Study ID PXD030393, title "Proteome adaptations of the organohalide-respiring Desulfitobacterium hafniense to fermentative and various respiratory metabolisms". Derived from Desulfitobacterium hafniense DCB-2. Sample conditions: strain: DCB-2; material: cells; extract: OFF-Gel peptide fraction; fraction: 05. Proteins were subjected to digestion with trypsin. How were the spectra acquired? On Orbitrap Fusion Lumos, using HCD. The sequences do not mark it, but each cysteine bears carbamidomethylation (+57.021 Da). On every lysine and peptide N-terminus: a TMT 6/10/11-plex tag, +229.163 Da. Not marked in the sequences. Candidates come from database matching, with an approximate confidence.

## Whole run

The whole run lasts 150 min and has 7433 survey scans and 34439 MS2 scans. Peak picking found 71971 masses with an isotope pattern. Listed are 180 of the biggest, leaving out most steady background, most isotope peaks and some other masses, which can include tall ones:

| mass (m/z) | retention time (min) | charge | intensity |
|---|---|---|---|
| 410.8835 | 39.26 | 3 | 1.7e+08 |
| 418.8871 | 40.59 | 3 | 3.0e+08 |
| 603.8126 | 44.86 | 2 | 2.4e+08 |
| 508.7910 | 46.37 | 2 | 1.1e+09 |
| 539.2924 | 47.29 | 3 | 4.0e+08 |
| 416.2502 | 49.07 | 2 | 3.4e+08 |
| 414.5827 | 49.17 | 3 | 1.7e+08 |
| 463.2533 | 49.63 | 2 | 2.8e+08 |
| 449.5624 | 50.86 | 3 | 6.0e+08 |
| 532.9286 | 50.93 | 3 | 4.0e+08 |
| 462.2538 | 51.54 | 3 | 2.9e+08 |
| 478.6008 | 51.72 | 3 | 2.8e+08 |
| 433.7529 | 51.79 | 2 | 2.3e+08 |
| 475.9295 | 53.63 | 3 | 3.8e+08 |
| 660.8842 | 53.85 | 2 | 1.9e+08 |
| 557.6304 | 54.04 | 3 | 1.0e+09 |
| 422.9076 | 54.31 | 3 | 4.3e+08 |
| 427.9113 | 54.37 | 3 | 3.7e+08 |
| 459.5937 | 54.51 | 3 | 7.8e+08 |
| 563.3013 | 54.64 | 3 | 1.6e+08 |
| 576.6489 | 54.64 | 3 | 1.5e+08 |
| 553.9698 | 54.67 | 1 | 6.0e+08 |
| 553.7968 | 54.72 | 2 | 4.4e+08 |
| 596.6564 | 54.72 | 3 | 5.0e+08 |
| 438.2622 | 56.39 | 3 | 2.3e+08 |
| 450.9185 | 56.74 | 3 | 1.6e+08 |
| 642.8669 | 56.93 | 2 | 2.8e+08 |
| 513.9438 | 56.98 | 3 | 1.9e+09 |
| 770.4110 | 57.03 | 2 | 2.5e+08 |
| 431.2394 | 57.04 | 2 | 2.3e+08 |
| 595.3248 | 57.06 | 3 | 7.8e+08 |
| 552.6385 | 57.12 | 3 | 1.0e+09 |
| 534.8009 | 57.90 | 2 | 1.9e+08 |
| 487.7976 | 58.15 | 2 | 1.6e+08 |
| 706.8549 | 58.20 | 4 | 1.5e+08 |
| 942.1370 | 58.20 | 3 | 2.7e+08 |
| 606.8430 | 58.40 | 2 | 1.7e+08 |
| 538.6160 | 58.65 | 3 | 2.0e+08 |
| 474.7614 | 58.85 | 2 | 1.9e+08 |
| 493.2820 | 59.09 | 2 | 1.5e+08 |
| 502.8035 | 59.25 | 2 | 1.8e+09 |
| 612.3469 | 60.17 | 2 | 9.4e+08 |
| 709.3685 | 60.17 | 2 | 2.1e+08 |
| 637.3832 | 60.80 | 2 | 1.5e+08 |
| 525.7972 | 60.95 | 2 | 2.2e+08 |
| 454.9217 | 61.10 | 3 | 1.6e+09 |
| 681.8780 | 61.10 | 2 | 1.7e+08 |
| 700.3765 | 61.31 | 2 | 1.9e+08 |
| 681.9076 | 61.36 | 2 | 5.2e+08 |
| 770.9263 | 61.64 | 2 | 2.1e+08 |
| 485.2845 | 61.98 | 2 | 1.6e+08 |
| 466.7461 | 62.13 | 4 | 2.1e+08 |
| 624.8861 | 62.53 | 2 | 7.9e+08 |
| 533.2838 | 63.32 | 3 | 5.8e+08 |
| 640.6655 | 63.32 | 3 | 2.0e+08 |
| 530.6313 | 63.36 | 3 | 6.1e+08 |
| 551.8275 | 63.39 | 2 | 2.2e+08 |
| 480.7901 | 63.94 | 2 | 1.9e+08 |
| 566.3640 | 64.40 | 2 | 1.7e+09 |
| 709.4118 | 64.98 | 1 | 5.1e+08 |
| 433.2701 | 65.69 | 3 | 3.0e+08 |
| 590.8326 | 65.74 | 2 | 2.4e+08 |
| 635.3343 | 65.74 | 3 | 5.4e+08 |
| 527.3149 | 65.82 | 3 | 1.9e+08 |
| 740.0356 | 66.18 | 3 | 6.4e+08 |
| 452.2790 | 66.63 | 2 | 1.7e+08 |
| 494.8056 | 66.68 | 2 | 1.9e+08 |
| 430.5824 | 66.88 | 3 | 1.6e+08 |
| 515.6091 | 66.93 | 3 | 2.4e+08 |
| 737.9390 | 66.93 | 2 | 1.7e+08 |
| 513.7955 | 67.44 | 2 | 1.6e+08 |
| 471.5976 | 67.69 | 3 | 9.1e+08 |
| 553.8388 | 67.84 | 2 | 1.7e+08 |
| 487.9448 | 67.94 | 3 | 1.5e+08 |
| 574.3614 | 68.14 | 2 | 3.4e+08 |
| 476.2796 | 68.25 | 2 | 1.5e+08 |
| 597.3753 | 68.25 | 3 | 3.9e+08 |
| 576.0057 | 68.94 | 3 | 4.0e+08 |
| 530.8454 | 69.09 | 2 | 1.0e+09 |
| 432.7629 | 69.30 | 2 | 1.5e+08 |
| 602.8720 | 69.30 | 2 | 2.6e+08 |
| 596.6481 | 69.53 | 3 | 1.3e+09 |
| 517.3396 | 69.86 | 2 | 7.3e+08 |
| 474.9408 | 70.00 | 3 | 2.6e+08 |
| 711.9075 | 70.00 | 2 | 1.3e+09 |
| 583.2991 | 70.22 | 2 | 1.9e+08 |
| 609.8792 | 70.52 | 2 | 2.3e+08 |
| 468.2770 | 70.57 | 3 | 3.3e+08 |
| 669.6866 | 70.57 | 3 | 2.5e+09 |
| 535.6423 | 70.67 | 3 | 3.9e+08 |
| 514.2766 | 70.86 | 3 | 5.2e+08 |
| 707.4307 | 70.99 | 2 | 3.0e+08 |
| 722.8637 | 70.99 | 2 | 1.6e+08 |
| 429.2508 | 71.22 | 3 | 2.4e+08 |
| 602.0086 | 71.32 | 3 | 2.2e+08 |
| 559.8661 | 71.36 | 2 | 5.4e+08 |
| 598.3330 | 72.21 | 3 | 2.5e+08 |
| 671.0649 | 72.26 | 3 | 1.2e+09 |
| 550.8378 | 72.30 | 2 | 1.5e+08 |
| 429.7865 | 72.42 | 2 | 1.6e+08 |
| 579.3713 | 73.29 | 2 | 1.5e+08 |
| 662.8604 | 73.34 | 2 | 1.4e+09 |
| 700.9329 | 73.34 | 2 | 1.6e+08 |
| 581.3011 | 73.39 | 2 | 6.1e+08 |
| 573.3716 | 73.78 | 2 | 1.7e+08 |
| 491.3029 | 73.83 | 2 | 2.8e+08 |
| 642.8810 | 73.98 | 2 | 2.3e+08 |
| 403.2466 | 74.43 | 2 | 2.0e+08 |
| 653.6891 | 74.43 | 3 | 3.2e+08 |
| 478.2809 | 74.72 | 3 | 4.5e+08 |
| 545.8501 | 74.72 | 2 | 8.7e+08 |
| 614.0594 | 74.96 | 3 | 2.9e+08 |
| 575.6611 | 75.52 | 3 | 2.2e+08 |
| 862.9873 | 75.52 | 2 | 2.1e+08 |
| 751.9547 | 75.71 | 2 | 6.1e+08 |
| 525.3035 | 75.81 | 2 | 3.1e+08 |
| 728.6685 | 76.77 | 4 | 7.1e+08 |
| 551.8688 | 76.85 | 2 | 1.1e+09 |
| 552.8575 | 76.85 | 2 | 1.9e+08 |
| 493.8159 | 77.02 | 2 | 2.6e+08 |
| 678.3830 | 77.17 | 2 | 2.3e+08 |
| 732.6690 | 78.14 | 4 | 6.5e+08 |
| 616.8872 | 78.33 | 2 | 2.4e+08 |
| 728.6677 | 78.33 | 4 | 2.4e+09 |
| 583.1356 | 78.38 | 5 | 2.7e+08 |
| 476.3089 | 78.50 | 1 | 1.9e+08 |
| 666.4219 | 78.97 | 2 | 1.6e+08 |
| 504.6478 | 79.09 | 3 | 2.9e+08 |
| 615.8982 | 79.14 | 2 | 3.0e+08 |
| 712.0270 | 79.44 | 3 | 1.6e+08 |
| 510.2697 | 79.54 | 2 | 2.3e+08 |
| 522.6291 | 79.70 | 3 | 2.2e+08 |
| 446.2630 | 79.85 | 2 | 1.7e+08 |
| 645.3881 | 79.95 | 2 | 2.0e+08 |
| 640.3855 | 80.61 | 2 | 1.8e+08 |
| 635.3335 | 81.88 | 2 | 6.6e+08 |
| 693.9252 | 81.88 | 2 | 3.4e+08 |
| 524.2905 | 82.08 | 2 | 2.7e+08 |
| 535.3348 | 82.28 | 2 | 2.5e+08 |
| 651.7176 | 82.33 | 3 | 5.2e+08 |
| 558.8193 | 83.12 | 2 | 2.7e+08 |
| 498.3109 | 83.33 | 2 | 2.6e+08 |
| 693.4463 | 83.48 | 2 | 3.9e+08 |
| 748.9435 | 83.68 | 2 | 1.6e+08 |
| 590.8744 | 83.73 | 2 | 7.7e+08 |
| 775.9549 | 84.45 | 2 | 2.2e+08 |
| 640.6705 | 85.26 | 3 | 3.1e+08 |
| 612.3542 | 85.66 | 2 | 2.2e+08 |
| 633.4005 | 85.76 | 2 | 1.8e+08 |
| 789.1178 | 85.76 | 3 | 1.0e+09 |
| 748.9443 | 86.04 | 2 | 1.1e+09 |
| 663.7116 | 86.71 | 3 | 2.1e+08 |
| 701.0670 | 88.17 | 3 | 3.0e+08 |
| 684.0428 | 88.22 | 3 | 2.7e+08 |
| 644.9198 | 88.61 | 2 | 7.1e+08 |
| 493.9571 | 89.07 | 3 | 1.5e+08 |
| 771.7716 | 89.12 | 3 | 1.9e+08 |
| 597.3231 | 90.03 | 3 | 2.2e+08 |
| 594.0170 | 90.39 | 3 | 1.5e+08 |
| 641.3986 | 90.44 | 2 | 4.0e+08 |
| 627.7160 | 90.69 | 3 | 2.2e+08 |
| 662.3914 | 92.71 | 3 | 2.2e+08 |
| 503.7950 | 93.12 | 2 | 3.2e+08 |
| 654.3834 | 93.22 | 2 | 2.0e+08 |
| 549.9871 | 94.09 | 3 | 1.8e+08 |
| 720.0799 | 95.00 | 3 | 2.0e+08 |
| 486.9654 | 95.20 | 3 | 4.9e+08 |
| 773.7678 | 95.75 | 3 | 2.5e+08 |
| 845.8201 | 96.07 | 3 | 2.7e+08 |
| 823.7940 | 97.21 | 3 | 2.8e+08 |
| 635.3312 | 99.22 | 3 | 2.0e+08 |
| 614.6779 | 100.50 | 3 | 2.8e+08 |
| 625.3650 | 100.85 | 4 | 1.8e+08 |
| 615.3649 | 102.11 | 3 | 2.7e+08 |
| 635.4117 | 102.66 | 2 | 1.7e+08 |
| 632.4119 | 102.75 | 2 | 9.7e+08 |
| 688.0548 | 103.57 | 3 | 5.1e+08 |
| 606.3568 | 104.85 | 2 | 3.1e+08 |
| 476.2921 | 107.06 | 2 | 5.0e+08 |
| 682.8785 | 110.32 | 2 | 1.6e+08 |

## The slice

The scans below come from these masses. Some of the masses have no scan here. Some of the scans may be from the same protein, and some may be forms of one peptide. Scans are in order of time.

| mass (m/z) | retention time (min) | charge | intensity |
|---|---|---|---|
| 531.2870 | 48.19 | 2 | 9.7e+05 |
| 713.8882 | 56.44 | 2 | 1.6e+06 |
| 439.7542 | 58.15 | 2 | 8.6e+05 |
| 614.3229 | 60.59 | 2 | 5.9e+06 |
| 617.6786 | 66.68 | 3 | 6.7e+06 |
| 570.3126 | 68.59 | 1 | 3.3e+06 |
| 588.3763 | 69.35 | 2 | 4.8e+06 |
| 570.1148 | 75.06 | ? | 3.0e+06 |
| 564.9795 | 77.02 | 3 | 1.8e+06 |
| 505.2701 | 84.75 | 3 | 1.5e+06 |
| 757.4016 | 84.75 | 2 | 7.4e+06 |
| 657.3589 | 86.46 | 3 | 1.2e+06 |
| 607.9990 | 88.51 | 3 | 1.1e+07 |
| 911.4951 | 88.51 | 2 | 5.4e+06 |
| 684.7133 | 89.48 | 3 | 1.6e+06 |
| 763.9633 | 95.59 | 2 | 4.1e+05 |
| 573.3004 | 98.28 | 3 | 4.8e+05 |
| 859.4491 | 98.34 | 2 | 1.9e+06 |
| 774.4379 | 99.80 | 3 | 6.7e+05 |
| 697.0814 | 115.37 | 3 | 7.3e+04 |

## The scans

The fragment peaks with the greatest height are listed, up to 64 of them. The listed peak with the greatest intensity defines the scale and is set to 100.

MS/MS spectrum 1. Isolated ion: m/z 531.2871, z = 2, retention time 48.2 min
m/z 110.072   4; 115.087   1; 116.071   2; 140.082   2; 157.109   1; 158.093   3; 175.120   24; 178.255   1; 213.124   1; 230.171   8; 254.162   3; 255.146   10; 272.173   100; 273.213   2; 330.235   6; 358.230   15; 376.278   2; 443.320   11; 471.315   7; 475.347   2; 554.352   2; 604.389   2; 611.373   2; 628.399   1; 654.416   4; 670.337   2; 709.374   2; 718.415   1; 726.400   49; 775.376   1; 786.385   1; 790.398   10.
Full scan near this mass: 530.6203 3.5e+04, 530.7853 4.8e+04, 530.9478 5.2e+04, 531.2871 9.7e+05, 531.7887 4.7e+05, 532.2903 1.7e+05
Putative IDs: {"QIM(ox)GDPR": "98%"}
From: Oxidoreductase FAD/NAD(P)-binding domain protein (Dhaf_4015, B8FT09)
Ion assignments: 175.12 y1, 272.17 y2, 358.23 b1, 471.32 b2, 790.40 b5, 157.11 y1-H2O, 158.09 y1-NH3, 254.16 y2-H2O, 255.15 y2-NH3, 554.35 b3-CH4SO, 611.37 b4-CH4SO, 726.40 b5-CH4SO, 330.24 a1, 443.32 a2, 230.17 intact tag

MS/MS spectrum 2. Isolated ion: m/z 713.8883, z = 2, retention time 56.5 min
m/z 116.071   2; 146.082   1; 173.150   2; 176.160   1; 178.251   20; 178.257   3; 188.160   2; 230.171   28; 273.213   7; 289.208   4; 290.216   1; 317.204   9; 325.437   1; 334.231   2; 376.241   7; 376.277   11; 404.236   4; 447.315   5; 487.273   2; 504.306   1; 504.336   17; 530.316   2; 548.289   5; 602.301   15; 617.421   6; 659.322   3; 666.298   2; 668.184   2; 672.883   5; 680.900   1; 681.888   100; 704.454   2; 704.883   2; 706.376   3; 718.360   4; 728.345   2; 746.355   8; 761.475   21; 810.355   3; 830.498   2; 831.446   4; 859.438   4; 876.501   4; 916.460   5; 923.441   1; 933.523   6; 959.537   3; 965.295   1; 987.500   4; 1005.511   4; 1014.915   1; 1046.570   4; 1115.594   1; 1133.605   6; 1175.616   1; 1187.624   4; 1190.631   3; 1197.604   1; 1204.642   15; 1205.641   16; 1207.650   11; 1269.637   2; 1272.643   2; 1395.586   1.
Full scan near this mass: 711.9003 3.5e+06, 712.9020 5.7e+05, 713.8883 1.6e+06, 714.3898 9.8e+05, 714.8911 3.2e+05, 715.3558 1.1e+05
Putative IDs: {"SSM(ox)DGSIGAK": "99%"}
From: Oxidoreductase FAD/NAD(P)-binding domain protein (Dhaf_4015, B8FT09)
Ion assignments: 376.28 y1, 447.32 y2, 504.34 y3, 617.42 y4, 704.45 y5, 761.48 y6, 876.50 y7, 317.20 b1, 404.24 b2, 666.30 b4, 810.36 b6, 923.44 b7, 959.54 y8-CH4SO, 1046.57 y9-CH4SO, 487.27 b3-CH4SO, 602.30 b4-CH4SO, 659.32 b5-CH4SO, 746.36 b6-CH4SO, 859.44 b7-CH4SO, 916.46 b8-CH4SO, 987.50 b9-CH4SO, 289.21 a1, 376.24 a2, 681.89 precursor-CH4SO^2, 704.88 precursor-H2O^2, 230.17 intact tag

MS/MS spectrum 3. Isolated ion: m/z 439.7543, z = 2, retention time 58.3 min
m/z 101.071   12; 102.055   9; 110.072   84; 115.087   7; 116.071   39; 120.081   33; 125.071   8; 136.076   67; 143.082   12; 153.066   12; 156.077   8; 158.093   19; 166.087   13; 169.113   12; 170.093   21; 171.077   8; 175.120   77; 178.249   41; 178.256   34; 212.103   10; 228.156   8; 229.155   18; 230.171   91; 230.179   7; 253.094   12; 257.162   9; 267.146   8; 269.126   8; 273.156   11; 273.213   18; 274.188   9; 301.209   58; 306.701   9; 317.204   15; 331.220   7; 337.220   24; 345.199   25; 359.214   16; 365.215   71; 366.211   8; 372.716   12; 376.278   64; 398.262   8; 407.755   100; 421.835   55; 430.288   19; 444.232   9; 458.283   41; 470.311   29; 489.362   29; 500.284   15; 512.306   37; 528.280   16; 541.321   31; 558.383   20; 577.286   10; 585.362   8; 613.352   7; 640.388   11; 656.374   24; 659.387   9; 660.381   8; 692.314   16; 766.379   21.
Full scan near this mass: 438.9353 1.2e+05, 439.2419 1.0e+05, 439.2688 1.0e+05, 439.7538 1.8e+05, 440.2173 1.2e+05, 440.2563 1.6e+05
Putative IDs: unidentified

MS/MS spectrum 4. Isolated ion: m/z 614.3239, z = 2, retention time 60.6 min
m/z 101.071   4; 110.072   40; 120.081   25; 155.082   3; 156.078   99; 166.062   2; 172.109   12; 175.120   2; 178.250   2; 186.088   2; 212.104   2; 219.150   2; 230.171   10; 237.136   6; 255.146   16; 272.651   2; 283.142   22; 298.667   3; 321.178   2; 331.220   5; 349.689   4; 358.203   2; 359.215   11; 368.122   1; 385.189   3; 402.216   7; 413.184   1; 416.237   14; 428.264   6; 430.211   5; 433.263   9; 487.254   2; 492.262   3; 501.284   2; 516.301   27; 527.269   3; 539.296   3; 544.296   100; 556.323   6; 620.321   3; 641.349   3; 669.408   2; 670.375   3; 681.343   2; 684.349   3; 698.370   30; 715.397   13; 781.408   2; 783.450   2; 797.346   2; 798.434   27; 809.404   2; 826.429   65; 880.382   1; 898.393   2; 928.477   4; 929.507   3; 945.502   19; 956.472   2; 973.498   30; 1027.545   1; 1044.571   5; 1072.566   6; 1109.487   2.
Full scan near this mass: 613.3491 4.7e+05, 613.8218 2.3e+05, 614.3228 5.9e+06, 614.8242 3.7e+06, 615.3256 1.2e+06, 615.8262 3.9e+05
Putative IDs: {"EGQPGQFVH": "99%"}
From: Oxidoreductase FAD/NAD(P)-binding domain protein (Dhaf_4015, B8FT09)
Ion assignments: 156.08 y1, 255.15 y2, 402.22 y3, 684.35 y6, 359.22 b1, 416.24 b2, 544.30 b3, 641.35 b4, 698.37 b5, 826.43 b6, 973.50 b7, 1072.57 b8, 237.14 y2-H2O, 527.27 b3-NH3, 681.34 b5-NH3, 809.40 b6-NH3, 956.47 b7-NH3, 331.22 a1, 516.30 a3, 670.38 a5, 798.43 a6, 945.50 a7, 1044.57 a8, 155.08 internal PG, 186.09 internal GQ, 283.14 internal GQP, 430.21 internal PGQF, 101.07 imm(Q), 110.07 imm(H), 120.08 imm(F), 230.17 intact tag

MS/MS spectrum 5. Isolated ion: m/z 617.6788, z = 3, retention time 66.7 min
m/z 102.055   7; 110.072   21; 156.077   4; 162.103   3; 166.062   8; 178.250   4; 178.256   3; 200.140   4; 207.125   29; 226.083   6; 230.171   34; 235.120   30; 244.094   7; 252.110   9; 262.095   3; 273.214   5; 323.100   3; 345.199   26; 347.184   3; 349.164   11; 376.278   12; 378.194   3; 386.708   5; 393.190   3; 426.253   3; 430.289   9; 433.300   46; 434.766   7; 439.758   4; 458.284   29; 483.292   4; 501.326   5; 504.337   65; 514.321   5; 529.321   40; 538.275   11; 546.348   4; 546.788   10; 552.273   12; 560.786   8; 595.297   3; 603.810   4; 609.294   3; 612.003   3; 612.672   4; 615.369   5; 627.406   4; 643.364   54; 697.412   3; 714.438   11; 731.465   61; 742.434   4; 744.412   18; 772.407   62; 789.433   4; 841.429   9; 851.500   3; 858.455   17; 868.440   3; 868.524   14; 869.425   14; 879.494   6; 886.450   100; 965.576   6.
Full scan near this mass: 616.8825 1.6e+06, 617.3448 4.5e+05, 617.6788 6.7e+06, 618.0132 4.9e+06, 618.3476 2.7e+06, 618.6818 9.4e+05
Putative IDs: {"DLANENPHNLAGK": "99%"}
From: FAD dependent oxidoreductase (Dhaf_4237, B8FUH4)
Ion assignments: 376.28 y1, 433.30 y2, 504.34 y3, 731.47 y5, 868.52 y6, 434.77 y6^2, 965.58 y7, 483.29 y7^2, 345.20 b1, 458.28 b2, 529.32 b3, 643.36 b4, 772.41 b5, 886.45 b6, 560.79 b8^2, 714.44 y5-NH3, 851.50 y6-NH3, 426.25 y6-NH3^2, 868.44 b6-H2O, 869.43 b6-NH3, 552.27 b8-NH3^2, 609.29 b9-NH3^2, 430.29 a2, 501.33 a3, 615.37 a4, 744.41 a5, 858.46 a6, 612.00 precursor-NH3^3, 207.13 internal PH-CO, 226.08 internal NE-H2O, 235.12 internal PH, 244.09 internal NE, 252.11 internal HN, 349.16 internal NPH, 102.06 imm(E), 110.07 imm(H), 230.17 intact tag

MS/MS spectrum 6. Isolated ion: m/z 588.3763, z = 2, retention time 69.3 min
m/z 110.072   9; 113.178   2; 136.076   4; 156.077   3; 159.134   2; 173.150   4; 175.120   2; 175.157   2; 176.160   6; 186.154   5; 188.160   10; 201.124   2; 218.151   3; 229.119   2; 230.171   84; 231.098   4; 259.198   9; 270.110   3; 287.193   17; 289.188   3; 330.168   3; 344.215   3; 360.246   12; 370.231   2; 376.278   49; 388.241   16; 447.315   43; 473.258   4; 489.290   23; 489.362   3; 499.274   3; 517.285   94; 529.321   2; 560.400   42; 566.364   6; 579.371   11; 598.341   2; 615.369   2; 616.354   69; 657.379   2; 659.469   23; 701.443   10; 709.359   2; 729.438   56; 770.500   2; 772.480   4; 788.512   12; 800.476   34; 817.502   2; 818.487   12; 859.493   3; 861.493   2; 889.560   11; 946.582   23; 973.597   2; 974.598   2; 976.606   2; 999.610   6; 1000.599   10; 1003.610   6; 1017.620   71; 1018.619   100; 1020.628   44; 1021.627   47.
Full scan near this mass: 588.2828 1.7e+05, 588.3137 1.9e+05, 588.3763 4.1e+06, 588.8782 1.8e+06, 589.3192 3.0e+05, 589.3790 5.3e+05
Putative IDs: {"GTEVLAK": "99%"}
From: Oxidoreductase FAD/NAD(P)-binding domain protein (Dhaf_4015, B8FT09)
Ion assignments: 376.28 y1, 447.32 y2, 560.40 y3, 659.47 y4, 788.51 y5, 889.56 y6, 287.19 b1, 388.24 b2, 517.29 b3, 616.35 b4, 729.44 b5, 800.48 b6, 770.50 y5-H2O, 370.23 b2-H2O, 499.27 b3-H2O, 598.34 b4-H2O, 259.20 a1, 360.25 a2, 489.29 a3, 701.44 a5, 772.48 a6, 579.37 precursor-H2O^2, 201.12 internal EV-CO, 229.12 internal EV, 231.10 internal TE, 330.17 internal TEV, 230.17 intact tag

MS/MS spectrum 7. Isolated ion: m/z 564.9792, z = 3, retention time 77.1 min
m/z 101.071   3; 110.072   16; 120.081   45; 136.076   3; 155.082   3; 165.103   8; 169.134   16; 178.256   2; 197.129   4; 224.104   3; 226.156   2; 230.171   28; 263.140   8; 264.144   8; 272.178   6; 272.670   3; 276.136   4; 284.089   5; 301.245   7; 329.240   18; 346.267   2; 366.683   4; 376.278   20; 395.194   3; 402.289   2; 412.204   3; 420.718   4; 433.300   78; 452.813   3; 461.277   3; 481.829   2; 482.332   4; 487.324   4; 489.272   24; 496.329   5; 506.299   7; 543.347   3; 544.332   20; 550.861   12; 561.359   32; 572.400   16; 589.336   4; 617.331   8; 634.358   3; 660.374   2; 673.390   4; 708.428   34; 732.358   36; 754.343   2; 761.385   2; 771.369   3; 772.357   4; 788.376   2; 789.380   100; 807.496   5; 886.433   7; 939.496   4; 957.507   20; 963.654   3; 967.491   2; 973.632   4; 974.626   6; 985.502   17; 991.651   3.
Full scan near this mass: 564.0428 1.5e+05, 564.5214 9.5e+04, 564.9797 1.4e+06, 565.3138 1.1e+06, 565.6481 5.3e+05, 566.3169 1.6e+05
Putative IDs: {"VCQDGPVFQGK": "99%"}
From: Oxidoreductase FAD/NAD(P)-binding domain protein (Dhaf_4015, B8FT09)
Ion assignments: 376.28 y1, 433.30 y2, 561.36 y3, 708.43 y4, 807.50 y5, 329.24 b1, 489.27 b2, 617.33 b3, 732.36 b4, 789.38 b5, 886.43 b6, 985.50 b7, 543.35 y3-H2O, 544.33 y3-NH3, 272.67 y3-NH3^2, 771.37 b5-H2O, 772.36 b5-NH3, 967.49 b7-H2O, 301.25 a1, 461.28 a2, 589.34 a3, 761.39 a5, 957.51 a7, 155.08 internal GP, 169.13 internal PV-CO, 197.13 internal PV, 276.14 internal FQ, 101.07 imm(Q), 120.08 imm(F), 230.17 intact tag

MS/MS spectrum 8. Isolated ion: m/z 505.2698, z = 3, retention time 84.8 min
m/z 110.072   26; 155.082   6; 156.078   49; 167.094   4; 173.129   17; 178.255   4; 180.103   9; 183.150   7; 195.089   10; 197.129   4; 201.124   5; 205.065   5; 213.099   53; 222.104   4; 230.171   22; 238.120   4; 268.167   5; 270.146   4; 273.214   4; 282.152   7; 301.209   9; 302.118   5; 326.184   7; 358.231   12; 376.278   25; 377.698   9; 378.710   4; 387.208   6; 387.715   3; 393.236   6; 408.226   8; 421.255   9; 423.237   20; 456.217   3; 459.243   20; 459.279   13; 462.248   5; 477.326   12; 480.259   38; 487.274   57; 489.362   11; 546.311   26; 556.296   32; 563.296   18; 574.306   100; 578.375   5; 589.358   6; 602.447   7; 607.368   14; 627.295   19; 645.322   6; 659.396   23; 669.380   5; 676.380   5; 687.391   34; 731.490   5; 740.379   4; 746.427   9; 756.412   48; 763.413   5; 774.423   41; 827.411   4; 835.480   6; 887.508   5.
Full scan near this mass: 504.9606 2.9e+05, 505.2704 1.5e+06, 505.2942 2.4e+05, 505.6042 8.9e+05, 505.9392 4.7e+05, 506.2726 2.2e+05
Putative IDs: {"AGESLSLM(ox)GPLGH": "99%"}
From: Oxidoreductase FAD/NAD(P)-binding domain protein (Dhaf_4015, B8FT09)
Ion assignments: 156.08 y1, 213.10 y2, 326.18 y3, 423.24 y4, 480.26 y5, 627.30 y6, 740.38 y7, 827.41 y8, 301.21 b1, 358.23 b2, 487.27 b3, 574.31 b4, 687.39 b5, 774.42 b6, 887.51 b7, 195.09 y2-H2O, 563.30 y6-CH4SO, 676.38 y7-CH4SO, 763.41 y8-CH4SO, 556.30 b4-H2O, 669.38 b5-H2O, 756.41 b6-H2O, 273.21 a1, 459.28 a3, 546.31 a4, 659.40 a5, 746.43 a6, 155.08 internal GP, 173.13 internal SL-CO, 201.12 internal SL, 205.07 internal M(ox)G, 268.17 internal GPL, 302.12 internal M(ox)GP, 110.07 imm(H), 230.17 intact tag

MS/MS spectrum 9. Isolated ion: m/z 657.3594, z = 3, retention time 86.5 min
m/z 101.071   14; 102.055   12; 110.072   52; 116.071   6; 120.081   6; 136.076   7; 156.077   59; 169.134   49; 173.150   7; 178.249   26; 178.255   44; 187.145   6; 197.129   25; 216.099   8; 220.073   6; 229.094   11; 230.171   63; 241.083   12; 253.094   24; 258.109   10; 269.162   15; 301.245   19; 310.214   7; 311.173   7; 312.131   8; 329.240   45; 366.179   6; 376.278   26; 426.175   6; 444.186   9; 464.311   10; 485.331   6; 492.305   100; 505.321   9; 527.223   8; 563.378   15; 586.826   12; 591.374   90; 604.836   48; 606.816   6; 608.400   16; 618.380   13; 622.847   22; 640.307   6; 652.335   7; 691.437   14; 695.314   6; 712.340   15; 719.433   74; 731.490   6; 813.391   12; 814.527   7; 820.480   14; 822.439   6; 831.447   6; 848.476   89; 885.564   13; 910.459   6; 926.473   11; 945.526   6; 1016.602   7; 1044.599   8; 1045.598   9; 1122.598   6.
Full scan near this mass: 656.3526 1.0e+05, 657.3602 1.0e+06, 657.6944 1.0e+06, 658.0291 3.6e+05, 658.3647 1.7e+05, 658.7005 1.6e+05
Putative IDs: {"VYVQEPVLTNNNTIH": "99%"}
From: 4Fe-4S ferredoxin iron-sulfur binding domain protein (Dhaf_2122, B8FS20)
Ion assignments: 156.08 y1, 269.16 y2, 712.34 y6, 813.39 y7, 926.47 y8, 1122.60 y10, 329.24 b1, 492.31 b2, 591.37 b3, 719.43 b4, 848.48 b5, 945.53 b6, 1044.60 b7, 695.31 y6-NH3, 831.45 b5-NH3, 301.25 a1, 464.31 a2, 563.38 a3, 691.44 a4, 820.48 a5, 1016.60 a7, 169.13 internal PV-CO, 197.13 internal PV, 216.10 internal TN, 229.09 internal NN, 258.11 internal QE, 310.21 internal PVL, 444.19 internal TNNN, 101.07 imm(Q), 102.06 imm(E), 110.07 imm(H), 136.08 imm(Y), 230.17 intact tag, 1045.60 b7 isotope

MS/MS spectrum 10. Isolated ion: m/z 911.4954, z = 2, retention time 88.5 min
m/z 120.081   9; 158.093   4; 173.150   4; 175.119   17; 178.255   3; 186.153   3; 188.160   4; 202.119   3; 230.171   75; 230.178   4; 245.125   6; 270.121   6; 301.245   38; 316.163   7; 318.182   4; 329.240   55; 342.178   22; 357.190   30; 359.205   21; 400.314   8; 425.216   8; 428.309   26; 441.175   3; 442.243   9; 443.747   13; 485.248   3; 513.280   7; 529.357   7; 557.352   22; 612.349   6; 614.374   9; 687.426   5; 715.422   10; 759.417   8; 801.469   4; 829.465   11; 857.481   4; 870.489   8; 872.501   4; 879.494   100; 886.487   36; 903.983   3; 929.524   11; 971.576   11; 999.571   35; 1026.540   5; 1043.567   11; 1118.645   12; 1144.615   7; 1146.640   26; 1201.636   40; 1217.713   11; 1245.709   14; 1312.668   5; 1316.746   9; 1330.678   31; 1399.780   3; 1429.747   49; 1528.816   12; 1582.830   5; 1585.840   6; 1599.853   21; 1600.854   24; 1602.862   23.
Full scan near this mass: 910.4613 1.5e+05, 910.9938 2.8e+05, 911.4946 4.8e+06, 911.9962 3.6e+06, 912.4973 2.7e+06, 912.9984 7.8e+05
Putative IDs: {"VVEGTNGLFVAM(ox)PSR": "99%"}
From: Putative septation protein SpoVG (spoVG, B8FY54)
Ion assignments: 175.12 y1, 359.21 y3, 329.24 b1, 428.31 b2, 557.35 b3, 614.37 b4, 715.42 b5, 829.47 b6, 886.49 b7, 999.57 b8, 1146.64 b9, 1245.71 b10, 1316.75 b11, 158.09 y1-NH3, 245.13 y2-NH3, 342.18 y3-NH3, 442.24 y4-CH4SO, 513.28 y5-CH4SO, 612.35 y6-CH4SO, 759.42 y7-CH4SO, 872.50 y8-CH4SO, 929.52 y9-CH4SO, 1043.57 y10-CH4SO, 1144.62 y11-CH4SO, 1201.64 y12-CH4SO, 1330.68 y13-CH4SO, 1429.75 y14-CH4SO, 1399.78 b12-CH4SO, 301.25 a1, 400.31 a2, 529.36 a3, 687.43 a5, 801.47 a6, 971.58 a8, 1118.65 a9, 1217.71 a10, 879.49 precursor-CH4SO^2, 318.18 internal GLF, 120.08 imm(F), 230.17 intact tag

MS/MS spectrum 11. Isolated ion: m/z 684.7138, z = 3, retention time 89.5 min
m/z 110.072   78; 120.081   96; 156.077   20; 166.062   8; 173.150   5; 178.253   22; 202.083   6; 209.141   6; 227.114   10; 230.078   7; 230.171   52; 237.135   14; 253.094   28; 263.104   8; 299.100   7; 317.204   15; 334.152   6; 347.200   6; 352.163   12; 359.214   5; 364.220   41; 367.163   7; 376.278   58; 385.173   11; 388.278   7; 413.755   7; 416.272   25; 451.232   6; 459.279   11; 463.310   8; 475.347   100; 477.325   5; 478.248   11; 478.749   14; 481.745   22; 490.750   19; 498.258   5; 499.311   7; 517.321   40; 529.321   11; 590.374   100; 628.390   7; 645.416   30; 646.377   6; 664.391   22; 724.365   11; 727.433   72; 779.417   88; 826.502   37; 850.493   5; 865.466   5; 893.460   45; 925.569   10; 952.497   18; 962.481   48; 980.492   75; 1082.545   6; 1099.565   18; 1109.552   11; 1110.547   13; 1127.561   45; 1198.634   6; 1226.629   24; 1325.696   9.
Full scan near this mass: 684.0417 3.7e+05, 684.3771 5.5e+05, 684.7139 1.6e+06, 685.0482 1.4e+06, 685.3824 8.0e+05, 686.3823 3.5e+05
Putative IDs: {"SVTFDNSFVVHDVK": "99%"}
From: Putative septation protein SpoVG (spoVG, B8FY54)
Ion assignments: 376.28 y1, 475.35 y2, 590.37 y3, 727.43 y4, 364.22 y4^2, 826.50 y5, 413.76 y5^2, 925.57 y6, 317.20 b1, 416.27 b2, 517.32 b3, 664.39 b4, 779.42 b5, 893.46 b6, 980.49 b7, 1127.56 b8, 1226.63 b9, 1325.70 b10, 499.31 b3-H2O, 646.38 b4-H2O, 962.48 b7-H2O, 1109.55 b8-H2O, 388.28 a2, 865.47 a6, 952.50 a7, 1099.57 a8, 1198.63 a9, 202.08 internal NS, 209.14 internal VH-CO, 230.08 internal DN, 237.14 internal VH, 253.09 internal HD, 263.10 internal FD, 352.16 internal VHD, 451.23 internal VVHD, 110.07 imm(H), 120.08 imm(F), 230.17 intact tag, 1110.55 b8-H2O isotope

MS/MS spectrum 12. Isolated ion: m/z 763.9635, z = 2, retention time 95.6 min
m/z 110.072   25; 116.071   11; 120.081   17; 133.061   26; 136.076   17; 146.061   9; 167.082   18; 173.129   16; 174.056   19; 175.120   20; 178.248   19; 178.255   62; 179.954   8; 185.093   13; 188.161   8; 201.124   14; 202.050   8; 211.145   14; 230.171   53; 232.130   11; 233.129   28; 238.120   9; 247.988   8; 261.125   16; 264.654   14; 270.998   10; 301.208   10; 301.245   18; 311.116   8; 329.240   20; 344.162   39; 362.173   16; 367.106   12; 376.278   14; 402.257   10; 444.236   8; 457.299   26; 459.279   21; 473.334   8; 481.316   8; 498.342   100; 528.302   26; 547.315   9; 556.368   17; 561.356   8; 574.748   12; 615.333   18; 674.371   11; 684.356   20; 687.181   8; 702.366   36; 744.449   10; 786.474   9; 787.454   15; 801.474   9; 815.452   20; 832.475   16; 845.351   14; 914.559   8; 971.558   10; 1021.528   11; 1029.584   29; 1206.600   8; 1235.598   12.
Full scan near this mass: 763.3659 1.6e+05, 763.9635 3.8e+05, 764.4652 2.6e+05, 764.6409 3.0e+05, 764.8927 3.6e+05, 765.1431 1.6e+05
Putative IDs: {"VQVSTGIDPLLR": "50%", "VQVSTGLDPLLR": "50%"}
From: Oxidoreductase FAD/NAD(P)-binding domain protein (Dhaf_4015, B8FT09)
Ion assignments (top candidate): 175.12 y1, 498.34 y4, 971.56 y9, 329.24 b1, 457.30 b2, 556.37 b3, 744.45 b5, 801.47 b6, 914.56 b7, 1029.58 b8, 481.32 y4-NH3, 301.25 a1, 230.17 intact tag

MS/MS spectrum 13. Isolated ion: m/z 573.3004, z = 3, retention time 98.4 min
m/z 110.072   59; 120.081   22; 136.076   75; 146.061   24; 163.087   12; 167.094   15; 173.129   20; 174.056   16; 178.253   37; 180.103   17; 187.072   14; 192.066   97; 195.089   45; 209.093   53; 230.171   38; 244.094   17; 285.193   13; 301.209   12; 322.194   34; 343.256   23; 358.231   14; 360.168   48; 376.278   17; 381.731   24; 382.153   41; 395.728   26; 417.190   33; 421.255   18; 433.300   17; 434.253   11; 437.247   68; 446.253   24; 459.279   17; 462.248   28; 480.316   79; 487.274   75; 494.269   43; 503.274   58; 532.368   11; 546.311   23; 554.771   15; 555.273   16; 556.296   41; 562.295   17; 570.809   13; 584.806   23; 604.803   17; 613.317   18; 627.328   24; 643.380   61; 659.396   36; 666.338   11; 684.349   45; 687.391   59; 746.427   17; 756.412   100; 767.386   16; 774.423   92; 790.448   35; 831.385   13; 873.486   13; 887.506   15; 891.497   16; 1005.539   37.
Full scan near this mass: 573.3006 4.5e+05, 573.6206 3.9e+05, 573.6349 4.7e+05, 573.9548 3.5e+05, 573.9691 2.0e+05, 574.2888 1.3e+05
Relative to scan 8, this peptide measures about 204.09 Da heavier. The peaks in common include scan 8's b1, b2, b3, b5, b6 and b7. Shifted by that mass: that scan's y1 to 360.17 (y3 here), y2 to 417.19 (y4 here), y4 to 627.33 (y6 here), y5 to 684.35 (y7 here), y6 to 831.39 (y8 here).
Putative IDs: {"AGESLSLM(ox)GPLGHGF": "99%"}
From: Oxidoreductase FAD/NAD(P)-binding domain protein (Dhaf_4015, B8FT09)
Ion assignments: 360.17 y3, 417.19 y4, 627.33 y6, 684.35 y7, 831.39 y8, 301.21 b1, 358.23 b2, 487.27 b3, 687.39 b5, 774.42 b6, 887.51 b7, 767.39 y8-CH4SO, 556.30 b4-H2O, 756.41 b6-H2O, 459.28 a3, 659.40 a5, 746.43 a6, 462.25 internal PLGHG, 110.07 imm(H), 120.08 imm(F), 230.17 intact tag

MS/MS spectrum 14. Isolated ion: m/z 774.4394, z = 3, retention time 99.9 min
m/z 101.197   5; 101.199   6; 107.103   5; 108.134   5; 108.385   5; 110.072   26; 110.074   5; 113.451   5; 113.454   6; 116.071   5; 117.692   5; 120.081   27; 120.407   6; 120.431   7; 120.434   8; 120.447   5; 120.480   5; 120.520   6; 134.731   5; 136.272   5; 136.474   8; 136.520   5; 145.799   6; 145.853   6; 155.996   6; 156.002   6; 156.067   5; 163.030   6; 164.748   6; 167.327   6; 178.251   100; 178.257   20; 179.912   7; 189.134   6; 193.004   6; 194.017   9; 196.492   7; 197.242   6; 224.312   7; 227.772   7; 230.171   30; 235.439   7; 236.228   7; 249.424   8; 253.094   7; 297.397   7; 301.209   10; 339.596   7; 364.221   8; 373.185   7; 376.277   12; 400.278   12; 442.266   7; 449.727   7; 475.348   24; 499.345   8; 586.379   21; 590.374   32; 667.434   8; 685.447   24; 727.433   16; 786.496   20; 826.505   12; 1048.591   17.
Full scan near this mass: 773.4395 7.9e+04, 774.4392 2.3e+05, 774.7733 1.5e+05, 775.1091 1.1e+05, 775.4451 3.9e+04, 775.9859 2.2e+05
Relative to scan 11, the neutral mass is about 269.18 Da heavier. Recurring here: scan 11's y1, y2, y3, y4, y4^2 and y5. Shifted by that mass: scan 11's b1 to 586.38 (b4 here), b2 to 685.45 (b5 here), b3 to 786.50 (b6 here), b5 to 1048.59 (b8 here).
Putative IDs: {"AVVSVTFDNSFVVHDVK": "99%"}
From: Putative septation protein SpoVG (spoVG, B8FY54)
Ion assignments: 376.28 y1, 475.35 y2, 590.37 y3, 727.43 y4, 364.22 y4^2, 826.51 y5, 301.21 b1, 400.28 b2, 499.35 b3, 586.38 b4, 685.45 b5, 786.50 b6, 1048.59 b8, 667.43 b5-H2O, 110.07 imm(H), 120.08 imm(F), 230.17 intact tag

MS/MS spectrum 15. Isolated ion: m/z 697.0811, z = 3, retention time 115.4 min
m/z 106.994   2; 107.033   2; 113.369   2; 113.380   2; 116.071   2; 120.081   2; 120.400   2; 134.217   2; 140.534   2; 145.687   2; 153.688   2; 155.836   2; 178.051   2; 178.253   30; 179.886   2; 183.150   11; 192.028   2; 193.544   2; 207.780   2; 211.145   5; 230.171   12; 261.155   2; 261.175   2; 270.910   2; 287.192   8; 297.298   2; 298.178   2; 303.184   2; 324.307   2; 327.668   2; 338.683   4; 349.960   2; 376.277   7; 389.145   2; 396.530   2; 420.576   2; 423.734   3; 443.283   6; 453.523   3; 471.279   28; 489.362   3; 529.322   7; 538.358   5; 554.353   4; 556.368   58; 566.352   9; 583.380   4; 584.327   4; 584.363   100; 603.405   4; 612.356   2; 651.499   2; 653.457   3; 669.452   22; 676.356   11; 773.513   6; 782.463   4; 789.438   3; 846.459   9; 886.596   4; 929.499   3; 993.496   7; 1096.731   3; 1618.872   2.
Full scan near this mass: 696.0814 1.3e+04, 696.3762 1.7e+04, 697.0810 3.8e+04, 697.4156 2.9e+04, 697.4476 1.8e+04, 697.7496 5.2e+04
Putative IDs: {"DALM(ox)LGM(ox)PILGINIK": "90%"}
From: Type II secretion system protein (Dhaf_3554, B8FQB1)
Ion assignments: 376.28 y1, 489.36 y2, 603.41 y3, 773.51 y5, 886.60 y6, 1096.73 y8, 529.32 b3, 676.36 b4, 789.44 b5, 846.46 b6, 993.50 b7, 612.36 b4-CH4SO, 782.46 b6-CH4SO, 929.50 b7-CH4SO, 230.17 intact tag

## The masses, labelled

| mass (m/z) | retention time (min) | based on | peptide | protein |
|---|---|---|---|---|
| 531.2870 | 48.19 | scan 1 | QIM(ox)GDPR | Oxidoreductase FAD/NAD(P)-binding domain protein (B8FT09) |
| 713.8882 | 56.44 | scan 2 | SSM(ox)DGSIGAK | Oxidoreductase FAD/NAD(P)-binding domain protein (B8FT09) |
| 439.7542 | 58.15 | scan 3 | no label | - |
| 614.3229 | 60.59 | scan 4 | EGQPGQFVH | Oxidoreductase FAD/NAD(P)-binding domain protein (B8FT09) |
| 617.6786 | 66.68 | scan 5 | DLANENPHNLAGK | FAD dependent oxidoreductase (B8FUH4) |
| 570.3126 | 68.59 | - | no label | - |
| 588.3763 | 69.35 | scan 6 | GTEVLAK | Oxidoreductase FAD/NAD(P)-binding domain protein (B8FT09) |
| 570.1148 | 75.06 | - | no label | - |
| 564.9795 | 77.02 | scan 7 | VCQDGPVFQGK | Oxidoreductase FAD/NAD(P)-binding domain protein (B8FT09) |
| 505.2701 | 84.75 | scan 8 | AGESLSLM(ox)GPLGH | Oxidoreductase FAD/NAD(P)-binding domain protein (B8FT09) |
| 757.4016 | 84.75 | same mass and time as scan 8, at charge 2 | AGESLSLM(ox)GPLGH | Oxidoreductase FAD/NAD(P)-binding domain protein (B8FT09) |
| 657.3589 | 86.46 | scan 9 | VYVQEPVLTNNNTIH | 4Fe-4S ferredoxin iron-sulfur binding domain protein (B8FS20) |
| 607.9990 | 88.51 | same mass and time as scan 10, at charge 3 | VVEGTNGLFVAM(ox)PSR | spoVG |
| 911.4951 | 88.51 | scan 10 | VVEGTNGLFVAM(ox)PSR | spoVG |
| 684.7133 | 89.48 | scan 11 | SVTFDNSFVVHDVK | spoVG |
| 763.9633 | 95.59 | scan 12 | VQVSTGIDPLLR (I or L uncertain) | Oxidoreductase FAD/NAD(P)-binding domain protein (B8FT09) |
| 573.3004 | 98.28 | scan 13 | AGESLSLM(ox)GPLGHGF | Oxidoreductase FAD/NAD(P)-binding domain protein (B8FT09) |
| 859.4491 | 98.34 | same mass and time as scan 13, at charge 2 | AGESLSLM(ox)GPLGHGF | Oxidoreductase FAD/NAD(P)-binding domain protein (B8FT09) |
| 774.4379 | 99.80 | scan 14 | AVVSVTFDNSFVVHDVK | spoVG |
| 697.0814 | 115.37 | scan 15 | DALM(ox)LGM(ox)PILGINIK | Type II secretion system protein (B8FQB1) |

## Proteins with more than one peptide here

- Scans 1, 2, 4, 6, 7, 8, 12 and 13: 8 peptides of Oxidoreductase FAD/NAD(P)-binding domain protein (Dhaf_4015, B8FT09). These scans cover residues 11-17, 32-52, 77-83, 86-100, 164-173 and 255-265 of its 273 residues.
- Scans 10, 11 and 14: 3 peptides of Putative septation protein SpoVG (spoVG, B8FY54). These scans cover residues 19-50 of its 84 residues.